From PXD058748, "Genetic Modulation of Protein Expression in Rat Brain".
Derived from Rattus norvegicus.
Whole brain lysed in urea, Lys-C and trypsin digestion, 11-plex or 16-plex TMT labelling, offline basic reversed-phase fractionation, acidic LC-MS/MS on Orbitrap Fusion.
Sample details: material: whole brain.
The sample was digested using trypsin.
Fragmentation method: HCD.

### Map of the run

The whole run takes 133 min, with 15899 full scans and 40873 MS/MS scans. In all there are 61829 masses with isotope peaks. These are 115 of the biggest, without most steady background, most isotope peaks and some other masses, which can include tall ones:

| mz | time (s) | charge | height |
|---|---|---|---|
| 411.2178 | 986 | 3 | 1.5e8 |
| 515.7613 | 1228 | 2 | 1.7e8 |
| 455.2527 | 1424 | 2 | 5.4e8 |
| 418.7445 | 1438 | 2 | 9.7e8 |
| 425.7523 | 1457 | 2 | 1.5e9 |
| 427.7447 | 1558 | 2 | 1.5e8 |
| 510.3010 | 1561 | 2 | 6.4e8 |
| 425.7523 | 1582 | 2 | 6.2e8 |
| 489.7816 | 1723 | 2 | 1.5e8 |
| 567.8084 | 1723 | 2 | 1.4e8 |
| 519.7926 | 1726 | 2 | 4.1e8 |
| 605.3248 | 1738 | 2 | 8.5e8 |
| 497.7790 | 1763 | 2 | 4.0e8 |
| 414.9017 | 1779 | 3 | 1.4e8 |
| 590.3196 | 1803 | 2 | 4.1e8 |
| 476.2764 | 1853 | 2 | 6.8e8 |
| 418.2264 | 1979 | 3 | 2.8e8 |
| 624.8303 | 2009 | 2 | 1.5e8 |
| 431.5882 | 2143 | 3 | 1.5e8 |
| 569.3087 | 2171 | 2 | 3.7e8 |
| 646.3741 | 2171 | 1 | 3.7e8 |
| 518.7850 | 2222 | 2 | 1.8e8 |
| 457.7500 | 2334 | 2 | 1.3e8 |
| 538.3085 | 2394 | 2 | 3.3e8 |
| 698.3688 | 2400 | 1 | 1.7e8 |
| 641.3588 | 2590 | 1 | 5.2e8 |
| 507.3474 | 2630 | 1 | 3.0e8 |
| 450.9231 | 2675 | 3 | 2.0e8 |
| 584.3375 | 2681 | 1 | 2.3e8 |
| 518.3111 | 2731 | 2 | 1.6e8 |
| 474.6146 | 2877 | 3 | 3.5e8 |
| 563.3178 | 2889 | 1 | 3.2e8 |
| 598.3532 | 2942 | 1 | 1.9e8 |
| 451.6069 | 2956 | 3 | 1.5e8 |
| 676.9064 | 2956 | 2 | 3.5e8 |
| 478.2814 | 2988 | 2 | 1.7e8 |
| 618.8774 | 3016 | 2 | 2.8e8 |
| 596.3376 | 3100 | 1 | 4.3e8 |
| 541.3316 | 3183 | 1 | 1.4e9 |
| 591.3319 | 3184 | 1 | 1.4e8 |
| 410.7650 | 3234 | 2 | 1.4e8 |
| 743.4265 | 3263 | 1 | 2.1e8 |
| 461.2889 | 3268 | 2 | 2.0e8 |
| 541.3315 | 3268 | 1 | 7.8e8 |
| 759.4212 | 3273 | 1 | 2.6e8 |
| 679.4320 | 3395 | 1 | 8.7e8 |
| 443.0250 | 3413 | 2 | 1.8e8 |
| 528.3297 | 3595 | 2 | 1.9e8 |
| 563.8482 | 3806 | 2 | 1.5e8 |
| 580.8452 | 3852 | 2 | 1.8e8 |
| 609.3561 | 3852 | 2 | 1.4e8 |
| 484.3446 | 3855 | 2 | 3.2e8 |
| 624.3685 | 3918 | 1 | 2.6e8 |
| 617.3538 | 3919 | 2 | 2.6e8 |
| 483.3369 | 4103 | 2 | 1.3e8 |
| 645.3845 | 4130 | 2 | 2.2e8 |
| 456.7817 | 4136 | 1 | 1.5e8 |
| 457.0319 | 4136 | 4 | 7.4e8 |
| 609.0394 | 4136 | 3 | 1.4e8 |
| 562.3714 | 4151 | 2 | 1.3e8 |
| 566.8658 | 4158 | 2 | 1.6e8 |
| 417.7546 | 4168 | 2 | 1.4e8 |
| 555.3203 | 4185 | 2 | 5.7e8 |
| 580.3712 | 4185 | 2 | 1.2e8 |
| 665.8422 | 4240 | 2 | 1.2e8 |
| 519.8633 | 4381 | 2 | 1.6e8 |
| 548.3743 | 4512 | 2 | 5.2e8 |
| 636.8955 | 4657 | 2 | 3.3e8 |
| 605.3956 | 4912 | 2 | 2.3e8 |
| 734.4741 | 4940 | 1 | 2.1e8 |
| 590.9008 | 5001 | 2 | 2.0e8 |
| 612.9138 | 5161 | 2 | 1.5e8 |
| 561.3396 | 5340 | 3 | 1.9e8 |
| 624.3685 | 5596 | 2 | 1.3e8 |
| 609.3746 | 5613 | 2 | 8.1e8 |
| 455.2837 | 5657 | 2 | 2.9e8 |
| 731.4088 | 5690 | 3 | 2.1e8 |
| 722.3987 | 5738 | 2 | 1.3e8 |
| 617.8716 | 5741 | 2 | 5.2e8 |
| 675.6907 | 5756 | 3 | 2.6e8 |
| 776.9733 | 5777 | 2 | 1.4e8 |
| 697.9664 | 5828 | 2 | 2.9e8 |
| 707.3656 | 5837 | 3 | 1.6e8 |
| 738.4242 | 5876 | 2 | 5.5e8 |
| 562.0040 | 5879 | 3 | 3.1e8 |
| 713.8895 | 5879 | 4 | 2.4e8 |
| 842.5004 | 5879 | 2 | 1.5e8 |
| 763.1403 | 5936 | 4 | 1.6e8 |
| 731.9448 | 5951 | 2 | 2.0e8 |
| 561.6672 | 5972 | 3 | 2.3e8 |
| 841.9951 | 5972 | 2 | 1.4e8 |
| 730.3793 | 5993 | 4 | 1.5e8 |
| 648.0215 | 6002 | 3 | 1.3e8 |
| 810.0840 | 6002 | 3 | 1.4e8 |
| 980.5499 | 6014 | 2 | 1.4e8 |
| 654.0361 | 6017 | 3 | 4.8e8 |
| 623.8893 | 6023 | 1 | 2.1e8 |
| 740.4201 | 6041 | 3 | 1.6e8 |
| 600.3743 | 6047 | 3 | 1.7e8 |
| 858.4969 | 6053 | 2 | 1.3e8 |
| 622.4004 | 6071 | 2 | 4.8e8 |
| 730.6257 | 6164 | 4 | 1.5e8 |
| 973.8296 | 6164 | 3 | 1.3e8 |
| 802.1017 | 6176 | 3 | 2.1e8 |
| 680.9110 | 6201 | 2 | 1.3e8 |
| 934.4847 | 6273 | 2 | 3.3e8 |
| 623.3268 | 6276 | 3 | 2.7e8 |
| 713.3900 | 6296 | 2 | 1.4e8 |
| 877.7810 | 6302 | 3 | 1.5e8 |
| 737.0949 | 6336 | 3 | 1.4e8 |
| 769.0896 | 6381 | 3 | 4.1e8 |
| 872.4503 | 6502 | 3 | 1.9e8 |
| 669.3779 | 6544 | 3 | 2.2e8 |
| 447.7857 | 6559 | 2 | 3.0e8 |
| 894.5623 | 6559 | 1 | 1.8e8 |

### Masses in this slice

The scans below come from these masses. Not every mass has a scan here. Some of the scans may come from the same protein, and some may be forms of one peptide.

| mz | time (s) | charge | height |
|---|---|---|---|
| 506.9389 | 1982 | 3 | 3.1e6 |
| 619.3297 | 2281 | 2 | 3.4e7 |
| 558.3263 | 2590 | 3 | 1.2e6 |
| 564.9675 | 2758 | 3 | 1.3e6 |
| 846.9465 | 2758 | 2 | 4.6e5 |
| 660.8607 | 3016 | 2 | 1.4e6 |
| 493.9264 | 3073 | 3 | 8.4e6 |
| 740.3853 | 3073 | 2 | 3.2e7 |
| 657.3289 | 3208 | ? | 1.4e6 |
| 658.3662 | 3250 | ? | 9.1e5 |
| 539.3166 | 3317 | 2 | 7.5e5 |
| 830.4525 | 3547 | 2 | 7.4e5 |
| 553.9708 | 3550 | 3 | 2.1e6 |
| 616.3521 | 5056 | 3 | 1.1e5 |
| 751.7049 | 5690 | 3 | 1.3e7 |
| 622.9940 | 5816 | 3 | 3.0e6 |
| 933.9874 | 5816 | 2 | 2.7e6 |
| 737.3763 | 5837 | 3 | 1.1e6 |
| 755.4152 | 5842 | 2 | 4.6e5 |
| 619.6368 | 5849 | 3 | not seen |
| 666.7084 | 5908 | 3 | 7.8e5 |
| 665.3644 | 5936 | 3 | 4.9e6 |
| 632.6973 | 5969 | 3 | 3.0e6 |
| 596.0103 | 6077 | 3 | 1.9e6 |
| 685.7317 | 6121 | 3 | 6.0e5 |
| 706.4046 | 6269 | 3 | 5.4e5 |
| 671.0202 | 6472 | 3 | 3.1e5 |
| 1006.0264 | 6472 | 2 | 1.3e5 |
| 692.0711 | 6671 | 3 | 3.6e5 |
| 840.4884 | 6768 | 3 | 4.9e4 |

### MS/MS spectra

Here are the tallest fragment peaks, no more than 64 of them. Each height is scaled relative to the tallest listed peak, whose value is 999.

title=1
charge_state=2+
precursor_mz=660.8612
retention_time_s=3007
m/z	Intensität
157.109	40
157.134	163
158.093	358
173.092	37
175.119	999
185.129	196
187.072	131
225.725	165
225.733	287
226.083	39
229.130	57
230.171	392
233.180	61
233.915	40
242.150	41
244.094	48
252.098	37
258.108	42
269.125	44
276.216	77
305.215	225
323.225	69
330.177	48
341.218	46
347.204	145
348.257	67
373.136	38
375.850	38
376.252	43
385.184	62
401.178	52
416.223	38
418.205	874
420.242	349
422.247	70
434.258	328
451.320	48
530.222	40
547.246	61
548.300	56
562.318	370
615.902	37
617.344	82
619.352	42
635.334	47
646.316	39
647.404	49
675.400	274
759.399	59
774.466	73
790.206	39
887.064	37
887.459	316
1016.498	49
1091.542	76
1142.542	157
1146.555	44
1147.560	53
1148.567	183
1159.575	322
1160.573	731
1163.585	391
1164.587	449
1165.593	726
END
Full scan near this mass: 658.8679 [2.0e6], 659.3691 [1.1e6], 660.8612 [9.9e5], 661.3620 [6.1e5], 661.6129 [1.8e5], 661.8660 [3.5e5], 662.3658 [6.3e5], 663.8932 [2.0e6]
Matched peaks:
175.12: y1
418.21: y4
547.25: y5
646.32: y6
759.40: y7
887.46: y8
434.26: b1
562.32: b2
675.40: b3
774.47: b4
157.11: y1-H2O
158.09: y1-NH3
401.18: y4-NH3
530.22: y5-NH3
647.40: a3
226.08: int(EGG-H2O)
244.09: int(EGG)
341.22: int(QLV)
373.14: int(EGGE)
305.22: tag ion
Proposed sequence: (tmtpro)-EQLVEGGER [0.99]
From: Vezatin (Vezt, Q5XI52)

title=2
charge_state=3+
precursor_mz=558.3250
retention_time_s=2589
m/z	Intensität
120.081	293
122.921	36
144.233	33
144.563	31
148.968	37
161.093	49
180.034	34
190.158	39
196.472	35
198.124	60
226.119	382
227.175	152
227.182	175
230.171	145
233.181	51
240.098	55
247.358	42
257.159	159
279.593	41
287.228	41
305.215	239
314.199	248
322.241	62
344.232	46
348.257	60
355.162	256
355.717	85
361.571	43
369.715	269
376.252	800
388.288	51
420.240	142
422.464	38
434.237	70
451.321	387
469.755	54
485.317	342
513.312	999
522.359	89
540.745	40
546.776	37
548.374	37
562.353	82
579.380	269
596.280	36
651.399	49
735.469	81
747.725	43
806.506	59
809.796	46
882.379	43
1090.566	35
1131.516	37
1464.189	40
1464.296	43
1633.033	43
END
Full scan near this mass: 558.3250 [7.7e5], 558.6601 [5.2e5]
Matched peaks:
451.32: y1
579.38: y2
735.47: y4
806.51: y5
376.25: b1
513.31: b2
257.16: b2++
369.72: b4++
434.24: b5++
469.76: b6++
562.35: y2-NH3
348.26: a1
485.32: a2
198.12: int(PQ-CO)
226.12: int(PQ)
355.16: int(PQE)
305.22: tag ion
Proposed sequence: (tmtpro)-AHPQEAGVQK(tmtpro) [0.99]
From: Armadillo repeat-containing protein 6 (Armc6, A0A9K3Y7P0)

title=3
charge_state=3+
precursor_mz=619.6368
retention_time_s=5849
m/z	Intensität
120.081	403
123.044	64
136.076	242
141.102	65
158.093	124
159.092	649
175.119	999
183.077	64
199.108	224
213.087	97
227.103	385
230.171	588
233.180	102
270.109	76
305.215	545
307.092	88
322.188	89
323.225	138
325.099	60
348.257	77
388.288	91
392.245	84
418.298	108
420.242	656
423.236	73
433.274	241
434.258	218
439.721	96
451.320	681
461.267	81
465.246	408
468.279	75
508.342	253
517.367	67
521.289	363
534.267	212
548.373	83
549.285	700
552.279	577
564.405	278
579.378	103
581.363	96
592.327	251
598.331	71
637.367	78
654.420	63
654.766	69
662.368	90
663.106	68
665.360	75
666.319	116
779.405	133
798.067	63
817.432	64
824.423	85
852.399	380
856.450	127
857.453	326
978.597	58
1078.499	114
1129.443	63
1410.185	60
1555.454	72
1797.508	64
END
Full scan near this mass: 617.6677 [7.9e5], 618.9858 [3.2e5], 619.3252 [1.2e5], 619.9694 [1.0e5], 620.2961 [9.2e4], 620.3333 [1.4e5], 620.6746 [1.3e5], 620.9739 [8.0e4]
Matched peaks:
175.12: y1
322.19: y2
423.24: y3
666.32: y5
852.40: y6
1078.50: y8
465.25: b1
552.28: b2
665.36: b3
779.41: b4
158.09: y1-NH3
534.27: b2-H2O
637.37: a3
120.08: Imm-F
159.09: Imm-W
305.22: tag ion
Proposed sequence: (tmtpro)-C(cam)SLNPEWNETFR [0.99]
From: Protein kinase C beta type (Prkcb, P68403)

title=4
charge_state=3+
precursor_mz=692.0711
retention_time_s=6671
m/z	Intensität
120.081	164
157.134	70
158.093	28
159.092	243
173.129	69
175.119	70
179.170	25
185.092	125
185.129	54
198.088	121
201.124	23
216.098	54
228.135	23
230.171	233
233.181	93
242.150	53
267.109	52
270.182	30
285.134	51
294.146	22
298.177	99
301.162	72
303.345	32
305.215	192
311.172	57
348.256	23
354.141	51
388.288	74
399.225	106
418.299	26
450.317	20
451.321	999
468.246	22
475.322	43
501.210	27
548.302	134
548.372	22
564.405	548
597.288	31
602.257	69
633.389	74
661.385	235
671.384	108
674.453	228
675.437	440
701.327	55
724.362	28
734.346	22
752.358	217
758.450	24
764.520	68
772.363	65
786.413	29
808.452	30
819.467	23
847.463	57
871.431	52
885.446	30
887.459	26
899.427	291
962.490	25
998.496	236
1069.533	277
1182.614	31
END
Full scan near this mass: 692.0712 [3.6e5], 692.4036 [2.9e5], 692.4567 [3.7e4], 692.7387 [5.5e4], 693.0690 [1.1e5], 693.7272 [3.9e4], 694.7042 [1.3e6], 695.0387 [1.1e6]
Matched peaks:
451.32: y1
564.41: y2
764.52: y4
185.09: b2
298.18: b3
399.23: b4
752.36: b7
899.43: b8
998.50: b9
1069.53: b10
1182.61: b11
468.25: b5-H2O
597.29: b6-H2O
734.35: b7-H2O
270.18: a3
724.36: a7
871.43: a8
157.13: int(AL-CO)
173.13: int(SL-CO)
185.13: int(AL)
198.09: int(QS-H2O)
201.12: int(SL)
216.10: int(QS)
242.15: int(LQ)
267.11: int(EH)
285.13: int(HF)
354.14: int(SEH)
501.21: int(SEHF)
120.08: Imm-F
305.22: tag ion
Proposed sequence: (ac)-AALTSEHFVALQSLLK(tmtpro) [0.99]
From: COMM domain containing 9 (Commd9, A0ABK0LAQ1)

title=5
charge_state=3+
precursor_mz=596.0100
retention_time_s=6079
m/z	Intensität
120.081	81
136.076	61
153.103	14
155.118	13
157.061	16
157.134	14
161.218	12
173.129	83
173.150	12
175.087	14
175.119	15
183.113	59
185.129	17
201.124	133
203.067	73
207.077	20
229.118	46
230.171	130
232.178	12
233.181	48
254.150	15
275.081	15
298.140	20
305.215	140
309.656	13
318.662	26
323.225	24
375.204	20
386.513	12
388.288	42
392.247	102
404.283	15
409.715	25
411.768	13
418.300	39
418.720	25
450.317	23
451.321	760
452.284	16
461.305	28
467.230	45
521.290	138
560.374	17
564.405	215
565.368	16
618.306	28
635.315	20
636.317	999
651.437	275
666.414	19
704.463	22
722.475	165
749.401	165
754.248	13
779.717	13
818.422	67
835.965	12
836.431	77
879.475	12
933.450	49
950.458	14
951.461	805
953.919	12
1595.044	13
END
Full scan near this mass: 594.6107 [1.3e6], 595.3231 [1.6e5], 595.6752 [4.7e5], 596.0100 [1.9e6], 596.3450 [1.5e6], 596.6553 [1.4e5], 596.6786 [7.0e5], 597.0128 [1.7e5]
Matched peaks:
451.32: y1
564.41: y2
651.44: y3
722.48: y4
392.25: b1
521.29: b2
636.32: b3
749.40: b4
836.43: b5
951.46: b6
704.46: y4-H2O
618.31: b3-H2O
818.42: b5-H2O
933.45: b6-H2O
157.13: int(IA-CO)
173.13: int(LS-CO)
183.11: int(LS-H2O)
185.13: int(IA)
201.12: int(LS)
203.07: int(SD)
229.12: int(DL)
305.22: tag ion
Proposed sequence: (tmtpro)-SEDLSDIASLK(tmtpro) [0.99]
From: Ganglioside-induced differentiation-associated-protein 2 (Gdap2, Q66H63)

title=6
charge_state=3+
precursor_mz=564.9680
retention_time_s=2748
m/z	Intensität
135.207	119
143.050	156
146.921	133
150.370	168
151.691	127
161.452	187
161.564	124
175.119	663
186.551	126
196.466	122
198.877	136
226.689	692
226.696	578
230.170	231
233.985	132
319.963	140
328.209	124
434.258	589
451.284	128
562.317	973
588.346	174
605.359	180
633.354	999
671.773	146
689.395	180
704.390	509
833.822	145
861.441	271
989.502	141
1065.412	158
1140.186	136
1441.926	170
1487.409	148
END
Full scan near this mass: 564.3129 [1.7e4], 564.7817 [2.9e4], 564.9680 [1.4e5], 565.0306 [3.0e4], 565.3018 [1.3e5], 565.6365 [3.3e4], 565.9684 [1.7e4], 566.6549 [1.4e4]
Matched peaks:
175.12: y1
588.35: y5
689.40: y6
861.44: y8
989.50: y9
434.26: b1
562.32: b2
633.35: b3
704.39: b4
605.36: a3
Proposed sequence: (tmtpro)-EQAAQGDTTALQR [0.99]
From: Utrophin (Utrn, G3V7L1)

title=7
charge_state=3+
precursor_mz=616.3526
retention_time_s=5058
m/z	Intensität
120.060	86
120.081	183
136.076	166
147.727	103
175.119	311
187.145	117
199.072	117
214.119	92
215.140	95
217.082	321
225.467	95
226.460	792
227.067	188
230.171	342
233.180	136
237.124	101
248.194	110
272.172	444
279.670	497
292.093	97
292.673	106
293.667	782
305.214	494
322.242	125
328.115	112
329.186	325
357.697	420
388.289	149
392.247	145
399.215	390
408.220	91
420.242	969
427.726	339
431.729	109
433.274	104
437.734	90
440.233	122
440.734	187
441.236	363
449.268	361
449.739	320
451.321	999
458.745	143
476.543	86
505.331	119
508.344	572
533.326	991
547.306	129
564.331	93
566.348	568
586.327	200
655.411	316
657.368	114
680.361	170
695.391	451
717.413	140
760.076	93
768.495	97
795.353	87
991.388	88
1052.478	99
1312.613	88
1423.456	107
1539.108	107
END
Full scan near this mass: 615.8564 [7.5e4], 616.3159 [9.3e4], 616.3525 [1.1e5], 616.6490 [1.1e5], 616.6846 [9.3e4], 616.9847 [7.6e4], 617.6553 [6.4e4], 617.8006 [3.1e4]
Matched peaks:
451.32: y1
508.34: y2
655.41: y3
768.50: y4
392.25: b1
449.27: b2
586.33: b3
293.67: b3++
657.37: b4
329.19: b4++
357.70: b5++
408.22: b6++
458.75: b7++
399.22: b6-H2O++
449.74: b7-H2O++
120.08: Imm-F
136.08: Imm-Y
305.21: tag ion
Proposed sequence: (tmtpro)-SGHAGTTYIFGK(tmtpro) [0.99]
From: a variant or close relative of Neurexin-2 (Nrxn2, Q63374)

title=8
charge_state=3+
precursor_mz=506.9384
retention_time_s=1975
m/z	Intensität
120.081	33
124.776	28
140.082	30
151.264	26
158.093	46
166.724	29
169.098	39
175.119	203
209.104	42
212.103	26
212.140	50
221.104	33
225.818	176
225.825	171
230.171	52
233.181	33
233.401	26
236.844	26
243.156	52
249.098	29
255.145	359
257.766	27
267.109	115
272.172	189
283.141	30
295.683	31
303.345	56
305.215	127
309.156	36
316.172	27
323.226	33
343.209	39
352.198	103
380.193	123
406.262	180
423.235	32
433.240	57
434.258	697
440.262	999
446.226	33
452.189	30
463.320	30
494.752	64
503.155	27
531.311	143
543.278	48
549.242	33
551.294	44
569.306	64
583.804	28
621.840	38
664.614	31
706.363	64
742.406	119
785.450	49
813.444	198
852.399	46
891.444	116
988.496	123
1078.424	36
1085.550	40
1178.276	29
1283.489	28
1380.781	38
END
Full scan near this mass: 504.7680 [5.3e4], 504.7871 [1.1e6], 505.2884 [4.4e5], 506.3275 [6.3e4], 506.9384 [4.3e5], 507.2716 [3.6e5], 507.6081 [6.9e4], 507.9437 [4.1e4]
Matched peaks:
175.12: y1
272.17: y2
343.21: y3
440.26: y4
569.31: y5
706.36: y6
891.44: y9
446.23: y9++
988.50: y10
494.75: y10++
1085.55: y11
543.28: y11++
434.26: b1
531.31: b2
742.41: b5
813.44: b6
158.09: y1-NH3
255.15: y2-NH3
423.24: y4-NH3
551.29: y5-H2O
406.26: a1
785.45: a6
169.10: int(PA)
209.10: int(AH)
212.10: int(PGG)
249.10: int(HE-H2O)
267.11: int(HE)
283.14: int(PGGA)
309.16: int(PPGG)
380.19: int(PPGGA)
549.24: int(PGGAHE)
305.22: tag ion
Proposed sequence: (tmtpro)-EPPGGAHEPAPR [0.99]
From: Voltage-dependent P/Q-type calcium channel subunit alpha (Cacna1a, A0A0G2JXK1)

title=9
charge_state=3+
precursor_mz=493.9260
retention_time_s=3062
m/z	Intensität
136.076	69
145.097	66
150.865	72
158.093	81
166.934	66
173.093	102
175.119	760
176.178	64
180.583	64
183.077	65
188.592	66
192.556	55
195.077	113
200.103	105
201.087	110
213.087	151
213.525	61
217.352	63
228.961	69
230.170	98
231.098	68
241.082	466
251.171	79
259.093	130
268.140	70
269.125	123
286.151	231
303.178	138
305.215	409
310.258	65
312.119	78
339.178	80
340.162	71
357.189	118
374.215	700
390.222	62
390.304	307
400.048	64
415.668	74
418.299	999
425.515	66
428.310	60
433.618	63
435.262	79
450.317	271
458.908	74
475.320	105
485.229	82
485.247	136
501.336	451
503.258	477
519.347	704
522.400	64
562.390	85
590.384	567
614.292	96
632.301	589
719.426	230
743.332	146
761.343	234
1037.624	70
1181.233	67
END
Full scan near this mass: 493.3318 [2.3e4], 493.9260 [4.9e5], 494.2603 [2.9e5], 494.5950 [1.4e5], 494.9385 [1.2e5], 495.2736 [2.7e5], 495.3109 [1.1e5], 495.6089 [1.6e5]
Matched peaks:
175.12: y1
303.18: y2
374.22: y3
503.26: y4
632.30: y5
761.34: y6
418.30: b1
519.35: b2
590.38: b3
719.43: b4
158.09: y1-NH3
286.15: y2-NH3
357.19: y3-NH3
485.25: y4-H2O
614.29: y5-H2O
743.33: y6-H2O
501.34: b2-H2O
390.30: a1
562.39: a3
145.10: int(TA-CO)
173.09: int(TA)
183.08: int(AE-H2O)
200.10: int(AQ)
201.09: int(AE)
231.10: int(EE-CO)
241.08: int(EE-H2O)
259.09: int(EE)
305.22: tag ion
Proposed sequence: (tmtpro)-LTAEEEEAQR [0.99]
From: Sodium/calcium exchanger 2 (Slc8a2, P48768)

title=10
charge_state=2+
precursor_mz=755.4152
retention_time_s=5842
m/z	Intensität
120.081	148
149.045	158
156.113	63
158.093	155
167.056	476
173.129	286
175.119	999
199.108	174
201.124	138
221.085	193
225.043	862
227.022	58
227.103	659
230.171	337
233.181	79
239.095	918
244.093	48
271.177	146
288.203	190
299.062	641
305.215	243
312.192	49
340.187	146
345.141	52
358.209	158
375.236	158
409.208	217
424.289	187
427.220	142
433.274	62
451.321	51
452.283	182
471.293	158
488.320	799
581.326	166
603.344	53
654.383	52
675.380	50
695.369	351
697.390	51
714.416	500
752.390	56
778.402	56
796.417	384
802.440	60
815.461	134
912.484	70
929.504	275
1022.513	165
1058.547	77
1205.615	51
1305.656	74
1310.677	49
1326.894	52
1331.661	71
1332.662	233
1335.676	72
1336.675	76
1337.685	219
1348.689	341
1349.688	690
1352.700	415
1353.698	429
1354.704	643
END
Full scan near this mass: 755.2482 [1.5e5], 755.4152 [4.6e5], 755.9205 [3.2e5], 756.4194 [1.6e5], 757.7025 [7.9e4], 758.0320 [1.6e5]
Matched peaks:
175.12: y1
288.20: y2
375.24: y3
488.32: y4
714.42: y6
815.46: y7
929.50: y8
1058.55: y9
452.28: b1
581.33: b2
695.37: b3
796.42: b4
1022.51: b6
158.09: y1-NH3
271.18: y2-NH3
358.21: y3-NH3
471.29: y4-NH3
697.39: y6-NH3
912.48: y8-NH3
778.40: b4-H2O
424.29: a1
340.19: int(PEI)
345.14: int(ENT)
427.22: int(PEIS)
120.08: Imm-F
305.22: tag ion
Proposed sequence: (tmtpro)-FENTPEISIR [0.99]
From: Plexin-D1 (Plxnd1, D4AA77)

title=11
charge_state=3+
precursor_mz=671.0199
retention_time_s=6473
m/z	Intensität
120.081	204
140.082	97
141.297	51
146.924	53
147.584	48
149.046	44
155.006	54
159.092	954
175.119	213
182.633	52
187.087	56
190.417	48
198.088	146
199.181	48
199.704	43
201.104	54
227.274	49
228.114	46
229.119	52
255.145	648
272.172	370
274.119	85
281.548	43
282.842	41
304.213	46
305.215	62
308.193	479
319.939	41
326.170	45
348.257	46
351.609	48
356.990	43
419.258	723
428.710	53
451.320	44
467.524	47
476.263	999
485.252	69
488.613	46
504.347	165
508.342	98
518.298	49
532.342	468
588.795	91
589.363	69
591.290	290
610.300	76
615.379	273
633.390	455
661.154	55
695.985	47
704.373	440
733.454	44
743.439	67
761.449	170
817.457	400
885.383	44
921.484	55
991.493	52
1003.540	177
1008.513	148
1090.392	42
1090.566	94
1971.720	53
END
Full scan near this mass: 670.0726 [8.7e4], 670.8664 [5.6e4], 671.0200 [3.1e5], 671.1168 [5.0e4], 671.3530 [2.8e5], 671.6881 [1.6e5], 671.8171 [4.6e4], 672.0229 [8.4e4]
Matched peaks:
175.12: y1
272.17: y2
476.26: y4
591.29: y5
704.37: y6
817.46: y7
1003.54: y8
1090.57: y9
419.26: b1
532.34: b2
633.39: b3
761.45: b4
921.48: b5
1008.51: b6
255.15: y2-NH3
615.38: b3-H2O
743.44: b4-H2O
991.49: b6-NH3
504.35: a2
733.45: a4
229.12: int(LD)
274.12: int(SW)
120.08: Imm-F
159.09: Imm-W
305.22: tag ion
Proposed sequence: (tmtpro)-NLTQC(cam)SWLLDGFPR [0.99]
From: GTP:AMP phosphotransferase AK3, mitochondrial (Ak3, P29411)

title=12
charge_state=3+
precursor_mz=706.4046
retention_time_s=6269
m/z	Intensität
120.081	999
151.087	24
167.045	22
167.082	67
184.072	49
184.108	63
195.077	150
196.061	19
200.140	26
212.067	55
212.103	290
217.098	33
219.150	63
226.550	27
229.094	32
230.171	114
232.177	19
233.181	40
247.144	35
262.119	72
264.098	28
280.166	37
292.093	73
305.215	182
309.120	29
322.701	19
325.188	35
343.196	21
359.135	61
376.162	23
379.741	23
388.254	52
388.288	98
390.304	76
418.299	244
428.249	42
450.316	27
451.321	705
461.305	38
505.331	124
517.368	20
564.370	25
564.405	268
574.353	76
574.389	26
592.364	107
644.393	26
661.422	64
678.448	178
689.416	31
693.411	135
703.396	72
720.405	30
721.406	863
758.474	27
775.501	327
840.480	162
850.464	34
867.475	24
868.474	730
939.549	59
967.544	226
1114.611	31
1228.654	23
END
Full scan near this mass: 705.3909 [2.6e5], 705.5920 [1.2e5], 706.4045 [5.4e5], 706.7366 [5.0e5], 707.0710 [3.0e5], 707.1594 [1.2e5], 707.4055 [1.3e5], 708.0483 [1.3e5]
Matched peaks:
451.32: y1
564.41: y2
678.45: y3
775.50: y4
388.25: y4++
418.30: b1
505.33: b2
592.36: b3
721.41: b4
868.47: b5
967.54: b6
1114.61: b7
1228.65: b8
661.42: y3-NH3
758.47: y4-NH3
379.74: y4-NH3++
574.35: b3-H2O
703.40: b4-H2O
390.30: a1
564.37: a3
693.41: a4
840.48: a5
939.55: a6
184.11: int(NP-CO)
212.10: int(NP)
219.15: int(FV-CO)
229.09: int(NN)
247.14: int(FV)
262.12: int(FN)
325.19: int(PNI)
376.16: int(FNN)
120.08: Imm-F
305.22: tag ion
Proposed sequence: (tmtpro)-LSSEFVFNNPNIK(tmtpro) [0.99]
From: Iron-sulfur cluster assembly 1 homolog, mitochondrial (Isca1, Q80W96)

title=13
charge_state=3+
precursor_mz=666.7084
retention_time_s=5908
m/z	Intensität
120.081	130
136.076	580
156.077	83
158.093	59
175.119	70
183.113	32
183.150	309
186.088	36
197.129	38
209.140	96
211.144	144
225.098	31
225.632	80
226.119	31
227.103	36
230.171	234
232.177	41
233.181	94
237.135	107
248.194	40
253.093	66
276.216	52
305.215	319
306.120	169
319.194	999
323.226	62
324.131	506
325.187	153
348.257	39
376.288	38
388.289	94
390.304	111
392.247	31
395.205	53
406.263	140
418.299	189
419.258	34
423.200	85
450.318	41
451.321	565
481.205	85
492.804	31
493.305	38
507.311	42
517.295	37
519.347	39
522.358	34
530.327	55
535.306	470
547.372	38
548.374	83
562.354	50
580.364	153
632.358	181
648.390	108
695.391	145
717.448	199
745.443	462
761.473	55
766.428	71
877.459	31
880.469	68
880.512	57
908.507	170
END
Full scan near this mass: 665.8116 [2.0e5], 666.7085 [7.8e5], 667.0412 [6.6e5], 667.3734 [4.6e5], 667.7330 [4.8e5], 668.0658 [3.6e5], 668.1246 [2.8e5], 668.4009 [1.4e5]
Matched peaks:
451.32: y1
580.36: y2
695.39: y3
766.43: y4
880.47: y5
406.26: b1
535.31: b2
632.36: b3
745.44: b4
908.51: b5
562.35: y2-H2O
517.30: b2-H2O
507.31: a2
717.45: a4
880.51: a5
325.19: int(PLN)
136.08: Imm-Y
305.22: tag ion
Proposed sequence: (tmtpro)-TEPIYPLNADEK(tmtpro) [0.99]
From: CWF19 like cell cycle control factor 2 (Cwf19l2, A0ABK0M071)

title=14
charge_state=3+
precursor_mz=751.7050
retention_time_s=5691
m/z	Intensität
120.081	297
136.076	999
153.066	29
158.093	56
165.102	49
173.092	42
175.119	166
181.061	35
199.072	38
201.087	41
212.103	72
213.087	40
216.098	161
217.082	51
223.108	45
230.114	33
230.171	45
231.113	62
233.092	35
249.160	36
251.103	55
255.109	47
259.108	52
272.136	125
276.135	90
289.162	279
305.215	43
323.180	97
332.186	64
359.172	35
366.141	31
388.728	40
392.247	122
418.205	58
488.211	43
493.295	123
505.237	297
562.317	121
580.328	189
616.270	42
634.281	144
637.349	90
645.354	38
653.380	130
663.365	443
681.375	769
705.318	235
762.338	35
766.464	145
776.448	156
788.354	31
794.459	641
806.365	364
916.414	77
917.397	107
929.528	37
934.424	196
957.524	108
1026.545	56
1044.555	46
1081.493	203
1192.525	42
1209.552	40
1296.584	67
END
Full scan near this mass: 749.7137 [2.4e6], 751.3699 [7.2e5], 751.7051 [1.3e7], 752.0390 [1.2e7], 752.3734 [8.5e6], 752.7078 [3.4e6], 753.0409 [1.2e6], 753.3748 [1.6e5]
Matched peaks:
175.12: y1
289.16: y2
418.21: y3
505.24: y4
634.28: y5
705.32: y6
806.37: y7
934.42: y8
1081.49: y9
1209.55: y10
1296.58: y11
392.25: b1
493.30: b2
580.33: b3
681.38: b4
794.46: b5
957.52: b6
1044.56: b7
158.09: y1-NH3
272.14: y2-NH3
488.21: y4-NH3
616.27: y5-H2O
788.35: y7-H2O
916.41: y8-H2O
917.40: y8-NH3
1192.53: y10-NH3
562.32: b3-H2O
663.37: b4-H2O
776.45: b5-H2O
1026.55: b7-H2O
653.38: a4
766.46: a5
929.53: a6
173.09: int(TA)
199.07: int(ES-H2O)
201.09: int(AE)
212.10: int(QT-H2O)
216.10: int(SQ)
217.08: int(ES)
223.11: int(YS-CO)
230.11: int(QT)
233.09: int(YS-H2O)
251.10: int(YS)
276.14: int(QF)
120.08: Imm-F
136.08: Imm-Y
305.22: tag ion
Proposed sequence: (tmtpro)-STSTLYSQFQTAESENR [0.99]
From: SET binding factor 1 (Sbf1, M0RAP5)

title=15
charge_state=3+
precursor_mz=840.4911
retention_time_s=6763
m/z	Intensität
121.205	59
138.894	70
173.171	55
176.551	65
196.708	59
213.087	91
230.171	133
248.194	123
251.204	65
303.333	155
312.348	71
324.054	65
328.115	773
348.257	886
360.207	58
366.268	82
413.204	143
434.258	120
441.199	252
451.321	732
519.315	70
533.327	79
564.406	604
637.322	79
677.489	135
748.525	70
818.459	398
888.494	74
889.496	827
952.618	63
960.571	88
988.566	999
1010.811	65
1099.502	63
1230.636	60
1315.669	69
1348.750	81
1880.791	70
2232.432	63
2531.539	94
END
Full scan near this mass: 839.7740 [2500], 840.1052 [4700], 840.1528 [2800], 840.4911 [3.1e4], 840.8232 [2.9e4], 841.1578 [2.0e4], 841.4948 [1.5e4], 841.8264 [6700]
Matched peaks:
451.32: y1
564.41: y2
677.49: y3
748.53: y4
434.26: b1
533.33: b2
818.46: b5
889.50: b6
988.57: b7
1315.67: b10
960.57: a7
213.09: int(PD)
328.12: int(PDD)
441.20: int(PDDI)
Proposed sequence: (tmtpro)-EVLGDAVPDDILTEAILK(tmtpro) [0.99]
From: HBS1-like protein (Hbs1l, Q6AXM7)

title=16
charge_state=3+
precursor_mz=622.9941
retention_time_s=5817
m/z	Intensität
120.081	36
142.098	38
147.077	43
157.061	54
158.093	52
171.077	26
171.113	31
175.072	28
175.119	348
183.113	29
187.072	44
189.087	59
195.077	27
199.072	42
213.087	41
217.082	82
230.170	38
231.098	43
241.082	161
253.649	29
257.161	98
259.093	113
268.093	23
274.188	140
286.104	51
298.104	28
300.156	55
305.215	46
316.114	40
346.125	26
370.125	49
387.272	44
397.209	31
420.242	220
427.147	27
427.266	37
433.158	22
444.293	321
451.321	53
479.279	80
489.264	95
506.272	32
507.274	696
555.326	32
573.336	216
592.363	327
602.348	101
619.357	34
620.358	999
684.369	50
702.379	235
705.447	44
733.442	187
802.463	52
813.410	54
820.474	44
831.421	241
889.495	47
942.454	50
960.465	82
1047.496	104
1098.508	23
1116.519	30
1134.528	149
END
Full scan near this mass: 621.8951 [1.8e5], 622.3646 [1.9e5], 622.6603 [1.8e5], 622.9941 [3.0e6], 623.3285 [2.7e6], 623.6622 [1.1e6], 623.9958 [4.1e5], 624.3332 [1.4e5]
Matched peaks:
175.12: y1
274.19: y2
387.27: y3
444.29: y4
573.34: y5
702.38: y6
831.42: y7
960.47: y8
1047.50: y9
1134.53: y10
420.24: b1
507.27: b2
620.36: b3
733.44: b4
820.47: b5
158.09: y1-NH3
257.16: y2-NH3
427.27: y4-NH3
555.33: y5-H2O
684.37: y6-H2O
813.41: y7-H2O
942.45: y8-H2O
1116.52: y10-H2O
489.26: b2-H2O
602.35: b3-H2O
802.46: b5-H2O
889.50: b6-H2O
479.28: a2
592.36: a3
705.45: a4
147.08: int(SS-CO)
157.06: int(SS-H2O)
171.11: int(GL)
175.07: int(SS)
187.07: int(EG)
189.09: int(SE-CO)
199.07: int(SE-H2O)
217.08: int(SE)
231.10: int(EE-CO)
241.08: int(EE-H2O)
259.09: int(EE)
298.10: int(EEG-H2O)
300.16: int(EGL)
316.11: int(EEG)
346.13: int(SEE)
433.16: int(SSEE)
305.22: tag ion
Proposed sequence: (tmtpro)-DSLISSEEEEGLVR [0.99]
From: Metabotropic glutamate receptor 5 (Grm5, P31424)

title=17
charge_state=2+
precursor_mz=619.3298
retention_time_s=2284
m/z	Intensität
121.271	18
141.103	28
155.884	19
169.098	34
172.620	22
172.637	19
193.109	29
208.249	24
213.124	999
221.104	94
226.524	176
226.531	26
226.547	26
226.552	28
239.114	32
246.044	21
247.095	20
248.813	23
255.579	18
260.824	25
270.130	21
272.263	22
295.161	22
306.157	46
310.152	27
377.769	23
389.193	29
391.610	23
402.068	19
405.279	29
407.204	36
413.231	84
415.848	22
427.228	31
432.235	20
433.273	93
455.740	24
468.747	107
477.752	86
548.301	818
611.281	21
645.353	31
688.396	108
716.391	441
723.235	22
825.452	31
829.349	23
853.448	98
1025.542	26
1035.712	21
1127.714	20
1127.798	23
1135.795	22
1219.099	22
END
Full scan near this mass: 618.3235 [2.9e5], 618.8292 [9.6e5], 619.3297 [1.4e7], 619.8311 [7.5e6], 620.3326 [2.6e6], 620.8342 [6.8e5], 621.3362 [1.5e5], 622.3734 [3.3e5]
Matched peaks:
213.12: y2
433.27: b1
548.30: b2
645.35: b3
716.39: b4
853.45: b5
427.23: b5++
477.75: b6++
1025.54: b7
468.75: b6-H2O++
405.28: a1
688.40: a4
825.45: a5
141.10: int(PA-CO)
169.10: int(PA)
221.10: int(HT-H2O)
239.11: int(HT)
306.16: int(PAH)
310.15: int(AHT)
407.20: int(PAHT)
Proposed sequence: (tmtpro)-QDPAHTAPP [0.98]
From: Protein phosphatase 1 regulatory subunit 14A (Ppp1r14a, Q99MC0)

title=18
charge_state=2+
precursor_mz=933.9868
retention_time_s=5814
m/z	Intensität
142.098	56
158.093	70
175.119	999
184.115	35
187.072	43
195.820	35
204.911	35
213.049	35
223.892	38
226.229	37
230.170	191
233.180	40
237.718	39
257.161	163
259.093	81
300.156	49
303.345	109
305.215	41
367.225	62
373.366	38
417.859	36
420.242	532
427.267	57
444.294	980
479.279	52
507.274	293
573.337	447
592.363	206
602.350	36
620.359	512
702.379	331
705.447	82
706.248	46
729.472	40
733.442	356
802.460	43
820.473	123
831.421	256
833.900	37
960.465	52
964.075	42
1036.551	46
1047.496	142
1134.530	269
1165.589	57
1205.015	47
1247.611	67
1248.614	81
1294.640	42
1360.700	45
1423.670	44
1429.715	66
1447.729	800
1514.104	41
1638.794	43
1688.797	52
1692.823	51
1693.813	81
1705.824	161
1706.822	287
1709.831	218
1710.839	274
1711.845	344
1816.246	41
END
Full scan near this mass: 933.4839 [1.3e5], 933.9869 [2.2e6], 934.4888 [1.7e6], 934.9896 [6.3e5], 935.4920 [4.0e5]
The same neutral mass as scan 16, in a different charge state and at about the same time. Shared peaks include that scan's y1, y4, y5, y6, y7, y8, y9 and y10.
Matched peaks:
175.12: y1
444.29: y4
573.34: y5
702.38: y6
831.42: y7
960.47: y8
1047.50: y9
1134.53: y10
1247.61: y11
1360.70: y12
1447.73: y13
420.24: b1
507.27: b2
620.36: b3
733.44: b4
820.47: b5
1036.55: b7
1165.59: b8
1294.64: b9
1423.67: b10
158.09: y1-NH3
257.16: y2-NH3
427.27: y4-NH3
1429.72: y13-H2O
602.35: b3-H2O
802.46: b5-H2O
479.28: a2
592.36: a3
705.45: a4
187.07: int(EG)
259.09: int(EE)
300.16: int(EGL)
305.22: tag ion
1248.61: y11 isotope
Proposed sequence: (tmtpro)-DSLISSEEEEGLVR [0.99]
From: Metabotropic glutamate receptor 5 (Grm5, P31424)

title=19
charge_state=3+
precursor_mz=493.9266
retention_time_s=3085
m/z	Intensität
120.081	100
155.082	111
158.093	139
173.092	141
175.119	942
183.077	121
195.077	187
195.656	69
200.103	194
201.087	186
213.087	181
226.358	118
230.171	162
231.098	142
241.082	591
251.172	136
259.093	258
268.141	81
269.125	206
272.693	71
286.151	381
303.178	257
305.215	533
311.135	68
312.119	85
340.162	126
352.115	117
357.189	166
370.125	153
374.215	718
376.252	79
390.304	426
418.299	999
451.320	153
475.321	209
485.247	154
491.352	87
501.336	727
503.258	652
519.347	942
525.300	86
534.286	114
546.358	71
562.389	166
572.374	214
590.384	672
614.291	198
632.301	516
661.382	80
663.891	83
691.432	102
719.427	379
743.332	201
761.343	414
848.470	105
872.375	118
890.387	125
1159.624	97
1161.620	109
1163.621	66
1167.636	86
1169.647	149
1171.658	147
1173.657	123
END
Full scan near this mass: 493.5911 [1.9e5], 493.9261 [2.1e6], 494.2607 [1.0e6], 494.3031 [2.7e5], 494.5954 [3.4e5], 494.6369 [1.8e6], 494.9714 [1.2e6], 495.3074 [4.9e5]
The same precursor as scan 9 and at about the same time. Shared peaks include that scan's b3, b4, y1, y2, y3, y4, y5 and y6.
Matched peaks:
175.12: y1
303.18: y2
374.22: y3
503.26: y4
632.30: y5
761.34: y6
890.39: y7
418.30: b1
519.35: b2
590.38: b3
719.43: b4
848.47: b5
158.09: y1-NH3
286.15: y2-NH3
357.19: y3-NH3
485.25: y4-H2O
614.29: y5-H2O
743.33: y6-H2O
872.38: y7-H2O
501.34: b2-H2O
572.37: b3-H2O
390.30: a1
491.35: a2
562.39: a3
691.43: a4
155.08: int(TA-H2O)
173.09: int(TA)
183.08: int(AE-H2O)
200.10: int(AQ)
201.09: int(AE)
231.10: int(EE-CO)
241.08: int(EE-H2O)
259.09: int(EE)
305.22: tag ion
Proposed sequence: (tmtpro)-LTAEEEEAQR [0.99]
From: Sodium/calcium exchanger 2 (Slc8a2, P48768)

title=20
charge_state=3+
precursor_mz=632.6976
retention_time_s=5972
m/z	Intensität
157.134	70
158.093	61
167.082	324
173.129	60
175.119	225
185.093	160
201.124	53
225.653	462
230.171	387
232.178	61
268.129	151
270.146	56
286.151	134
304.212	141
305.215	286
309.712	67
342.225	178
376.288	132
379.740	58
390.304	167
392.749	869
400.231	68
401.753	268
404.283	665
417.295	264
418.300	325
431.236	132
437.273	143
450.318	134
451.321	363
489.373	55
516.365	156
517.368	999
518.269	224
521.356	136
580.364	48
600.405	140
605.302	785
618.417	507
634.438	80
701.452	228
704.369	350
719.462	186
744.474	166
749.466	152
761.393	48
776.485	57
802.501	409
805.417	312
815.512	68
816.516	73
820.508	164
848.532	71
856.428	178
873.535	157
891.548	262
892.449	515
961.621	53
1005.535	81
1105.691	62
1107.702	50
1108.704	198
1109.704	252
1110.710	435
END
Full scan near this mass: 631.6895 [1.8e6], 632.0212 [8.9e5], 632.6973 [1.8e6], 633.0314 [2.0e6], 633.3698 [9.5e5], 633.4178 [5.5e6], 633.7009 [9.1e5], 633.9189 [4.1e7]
Matched peaks:
175.12: y1
431.24: y4
518.27: y5
605.30: y6
704.37: y7
805.42: y8
892.45: y9
1005.54: y10
404.28: b1
517.37: b2
618.42: b3
719.46: b4
820.51: b5
891.55: b6
158.09: y1-NH3
286.15: y2-NH3
600.41: b3-H2O
701.45: b4-H2O
802.50: b5-H2O
873.54: b6-H2O
376.29: a1
489.37: a2
173.13: int(LS-CO)
201.12: int(LS)
305.22: tag ion
Proposed sequence: (tmtpro)-VLTTTALSTVSSGAQR [0.99]
From: CLIP-associating protein 2 (Clasp2, Q99JD4)

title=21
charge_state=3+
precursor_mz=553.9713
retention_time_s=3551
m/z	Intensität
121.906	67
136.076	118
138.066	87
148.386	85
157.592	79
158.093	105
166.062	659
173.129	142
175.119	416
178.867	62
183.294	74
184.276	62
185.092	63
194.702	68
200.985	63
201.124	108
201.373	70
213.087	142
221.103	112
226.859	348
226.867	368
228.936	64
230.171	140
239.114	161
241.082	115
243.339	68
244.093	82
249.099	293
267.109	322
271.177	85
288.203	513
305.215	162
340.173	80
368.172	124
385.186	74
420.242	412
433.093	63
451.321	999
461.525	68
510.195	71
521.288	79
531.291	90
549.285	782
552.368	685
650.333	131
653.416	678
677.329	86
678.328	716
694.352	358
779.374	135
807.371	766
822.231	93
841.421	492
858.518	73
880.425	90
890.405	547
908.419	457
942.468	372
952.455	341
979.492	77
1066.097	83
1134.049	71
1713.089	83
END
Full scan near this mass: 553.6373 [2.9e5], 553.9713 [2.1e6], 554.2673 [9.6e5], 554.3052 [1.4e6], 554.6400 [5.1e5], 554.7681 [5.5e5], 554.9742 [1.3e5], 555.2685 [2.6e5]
Matched peaks:
451.32: y1
552.37: y2
653.42: y3
420.24: b1
549.29: b2
678.33: b3
807.37: b4
908.42: b5
890.41: b5-H2O
521.29: a2
650.33: a3
779.37: a4
880.43: a5
173.13: int(TV-CO)
201.12: int(TV)
305.22: tag ion
Proposed sequence: (tmtpro)-DEEETVTTK(tmtpro) [0.99]
From: Clathrin interactor 1 (Clint1, A0A0G2JW94)

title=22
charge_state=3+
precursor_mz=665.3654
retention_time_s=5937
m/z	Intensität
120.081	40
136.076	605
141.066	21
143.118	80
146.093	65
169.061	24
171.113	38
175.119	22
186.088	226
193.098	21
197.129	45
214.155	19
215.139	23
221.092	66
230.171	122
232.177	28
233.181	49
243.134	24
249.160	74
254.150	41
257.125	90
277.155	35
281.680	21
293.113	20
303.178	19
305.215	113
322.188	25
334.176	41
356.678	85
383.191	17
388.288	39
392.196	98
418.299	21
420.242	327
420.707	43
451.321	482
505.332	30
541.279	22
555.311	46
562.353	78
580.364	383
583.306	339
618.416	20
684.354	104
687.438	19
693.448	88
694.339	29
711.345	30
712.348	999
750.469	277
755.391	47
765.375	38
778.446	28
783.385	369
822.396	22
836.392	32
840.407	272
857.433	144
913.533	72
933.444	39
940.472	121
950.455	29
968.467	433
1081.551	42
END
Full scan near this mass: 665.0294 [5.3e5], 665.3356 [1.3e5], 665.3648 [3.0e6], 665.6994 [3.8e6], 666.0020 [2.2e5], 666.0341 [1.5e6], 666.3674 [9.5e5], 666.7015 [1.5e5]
Matched peaks:
451.32: y1
580.36: y2
693.45: y3
750.47: y4
913.53: y5
420.24: b1
583.31: b2
712.35: b3
783.39: b4
840.41: b5
968.47: b6
1081.55: b7
562.35: y2-H2O
281.68: y2-H2O++
694.34: b3-H2O
765.38: b4-H2O
822.40: b5-H2O
950.46: b6-H2O
555.31: a2
684.35: a3
755.39: a4
940.47: a6
143.12: int(GL-CO)
171.11: int(GL)
186.09: int(GQ)
193.10: int(YG-CO)
215.14: int(LE-CO)
221.09: int(YG)
243.13: int(LE)
249.16: int(LY-CO)
257.13: int(AGQ)
277.16: int(LY)
293.11: int(YE)
334.18: int(LYG)
136.08: Imm-Y
305.22: tag ion
Proposed sequence: (tmtpro)-DYEAGQLYGLEK(tmtpro) [0.99]
From: La ribonucleoprotein 1, translational regulator (Larp1, A0A8I6GJC3)

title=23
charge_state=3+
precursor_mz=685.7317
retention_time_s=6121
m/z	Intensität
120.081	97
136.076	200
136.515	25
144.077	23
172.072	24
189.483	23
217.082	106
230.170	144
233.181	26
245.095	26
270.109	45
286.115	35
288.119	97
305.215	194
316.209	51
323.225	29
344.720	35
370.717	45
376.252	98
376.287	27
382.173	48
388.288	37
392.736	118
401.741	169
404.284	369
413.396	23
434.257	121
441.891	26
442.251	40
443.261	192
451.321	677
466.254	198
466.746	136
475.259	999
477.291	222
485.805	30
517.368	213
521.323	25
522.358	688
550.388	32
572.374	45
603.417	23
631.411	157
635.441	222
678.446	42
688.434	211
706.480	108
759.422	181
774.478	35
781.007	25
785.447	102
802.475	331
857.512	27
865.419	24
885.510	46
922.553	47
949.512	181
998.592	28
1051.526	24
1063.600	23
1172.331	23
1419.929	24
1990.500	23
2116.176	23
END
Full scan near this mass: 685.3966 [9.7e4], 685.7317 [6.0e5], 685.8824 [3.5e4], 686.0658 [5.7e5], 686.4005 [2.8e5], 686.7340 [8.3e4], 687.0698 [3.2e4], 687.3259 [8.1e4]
Matched peaks:
451.32: y1
522.36: y2
635.44: y3
706.48: y4
922.55: y6
404.28: b1
517.37: b2
631.41: b3
688.43: b4
802.48: b5
949.51: b6
785.45: b5-NH3
885.51: b6-CH4SO
998.59: b7-CH4SO
376.29: a1
603.42: a3
774.48: a5
144.08: int(NG-CO)
172.07: int(NG)
217.08: int(SE)
270.11: int(ASE-H2O)
286.12: int(NGN)
288.12: int(ASE)
305.22: tag ion
Proposed sequence: (tmtpro)-VLNGNM(ox)LASEALAK(tmtpro) [0.99]
From: inositol-1,4-bisphosphate 1-phosphatase (Inpp1, A0ABK0LV86)

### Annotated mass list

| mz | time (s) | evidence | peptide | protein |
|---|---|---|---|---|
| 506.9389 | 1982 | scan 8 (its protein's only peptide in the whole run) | (tmtpro)-EPPGGAHEPAPR | Cacna1a (rests on one peptide) |
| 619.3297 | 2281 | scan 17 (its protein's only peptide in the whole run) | (tmtpro)-QDPAHTAPP | Ppp1r14a (rests on one peptide) |
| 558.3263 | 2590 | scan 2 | (tmtpro)-AHPQEAGVQK(tmtpro) | Armc6 |
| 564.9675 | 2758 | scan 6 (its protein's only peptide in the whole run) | (tmtpro)-EQAAQGDTTALQR | Utrn (rests on one peptide) |
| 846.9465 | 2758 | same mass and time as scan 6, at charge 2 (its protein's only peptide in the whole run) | (tmtpro)-EQAAQGDTTALQR | Utrn (rests on one peptide) |
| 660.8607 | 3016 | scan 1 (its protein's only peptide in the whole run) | (tmtpro)-EQLVEGGER | Vezt (rests on one peptide) |
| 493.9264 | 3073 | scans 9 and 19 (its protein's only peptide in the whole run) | (tmtpro)-LTAEEEEAQR | Slc8a2 (rests on one peptide) |
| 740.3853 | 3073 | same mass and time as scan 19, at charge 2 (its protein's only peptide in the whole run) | (tmtpro)-LTAEEEEAQR | Slc8a2 (rests on one peptide) |
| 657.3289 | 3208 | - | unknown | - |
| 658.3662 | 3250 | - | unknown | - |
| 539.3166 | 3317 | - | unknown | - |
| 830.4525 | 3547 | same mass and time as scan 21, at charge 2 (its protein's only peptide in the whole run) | (tmtpro)-DEEETVTTK(tmtpro) | Clint1 (rests on one peptide) |
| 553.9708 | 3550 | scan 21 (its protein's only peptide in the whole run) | (tmtpro)-DEEETVTTK(tmtpro) | Clint1 (rests on one peptide) |
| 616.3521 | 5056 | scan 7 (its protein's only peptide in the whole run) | (tmtpro)-SGHAGTTYIFGK(tmtpro) | a variant or close relative of Nrxn2 (rests on one peptide) |
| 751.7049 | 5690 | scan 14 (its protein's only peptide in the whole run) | (tmtpro)-STSTLYSQFQTAESENR | Sbf1 (rests on one peptide) |
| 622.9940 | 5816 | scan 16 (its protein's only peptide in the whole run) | (tmtpro)-DSLISSEEEEGLVR | Grm5 (rests on one peptide) |
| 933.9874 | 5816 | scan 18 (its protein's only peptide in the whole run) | (tmtpro)-DSLISSEEEEGLVR | Grm5 (rests on one peptide) |
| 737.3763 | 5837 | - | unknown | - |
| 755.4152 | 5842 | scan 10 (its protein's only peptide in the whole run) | (tmtpro)-FENTPEISIR | Plxnd1 (rests on one peptide) |
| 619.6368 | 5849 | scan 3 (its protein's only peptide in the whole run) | (tmtpro)-C(cam)SLNPEWNETFR | Prkcb (rests on one peptide) |
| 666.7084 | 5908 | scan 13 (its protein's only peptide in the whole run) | (tmtpro)-TEPIYPLNADEK(tmtpro) | Cwf19l2 (rests on one peptide) |
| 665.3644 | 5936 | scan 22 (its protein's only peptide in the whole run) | (tmtpro)-DYEAGQLYGLEK(tmtpro) | Larp1 (rests on one peptide) |
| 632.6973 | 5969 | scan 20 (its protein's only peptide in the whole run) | (tmtpro)-VLTTTALSTVSSGAQR | Clasp2 (rests on one peptide) |
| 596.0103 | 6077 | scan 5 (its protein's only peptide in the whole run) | (tmtpro)-SEDLSDIASLK(tmtpro) | Gdap2 (rests on one peptide) |
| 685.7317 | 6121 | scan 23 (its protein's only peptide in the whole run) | (tmtpro)-VLNGNM(ox)LASEALAK(tmtpro) | Inpp1 (rests on one peptide) |
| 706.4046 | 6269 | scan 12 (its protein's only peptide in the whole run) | (tmtpro)-LSSEFVFNNPNIK(tmtpro) | Isca1 (rests on one peptide) |
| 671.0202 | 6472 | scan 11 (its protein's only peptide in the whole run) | (tmtpro)-NLTQC(cam)SWLLDGFPR | Ak3 (rests on one peptide) |
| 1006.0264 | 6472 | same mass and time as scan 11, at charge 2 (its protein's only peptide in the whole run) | (tmtpro)-NLTQC(cam)SWLLDGFPR | Ak3 (rests on one peptide) |
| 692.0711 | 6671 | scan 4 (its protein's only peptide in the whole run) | (ac)-AALTSEHFVALQSLLK(tmtpro) | Commd9 (rests on one peptide) |
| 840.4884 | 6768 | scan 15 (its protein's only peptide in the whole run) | (tmtpro)-EVLGDAVPDDILTEAILK(tmtpro) | Hbs1l (rests on one peptide) |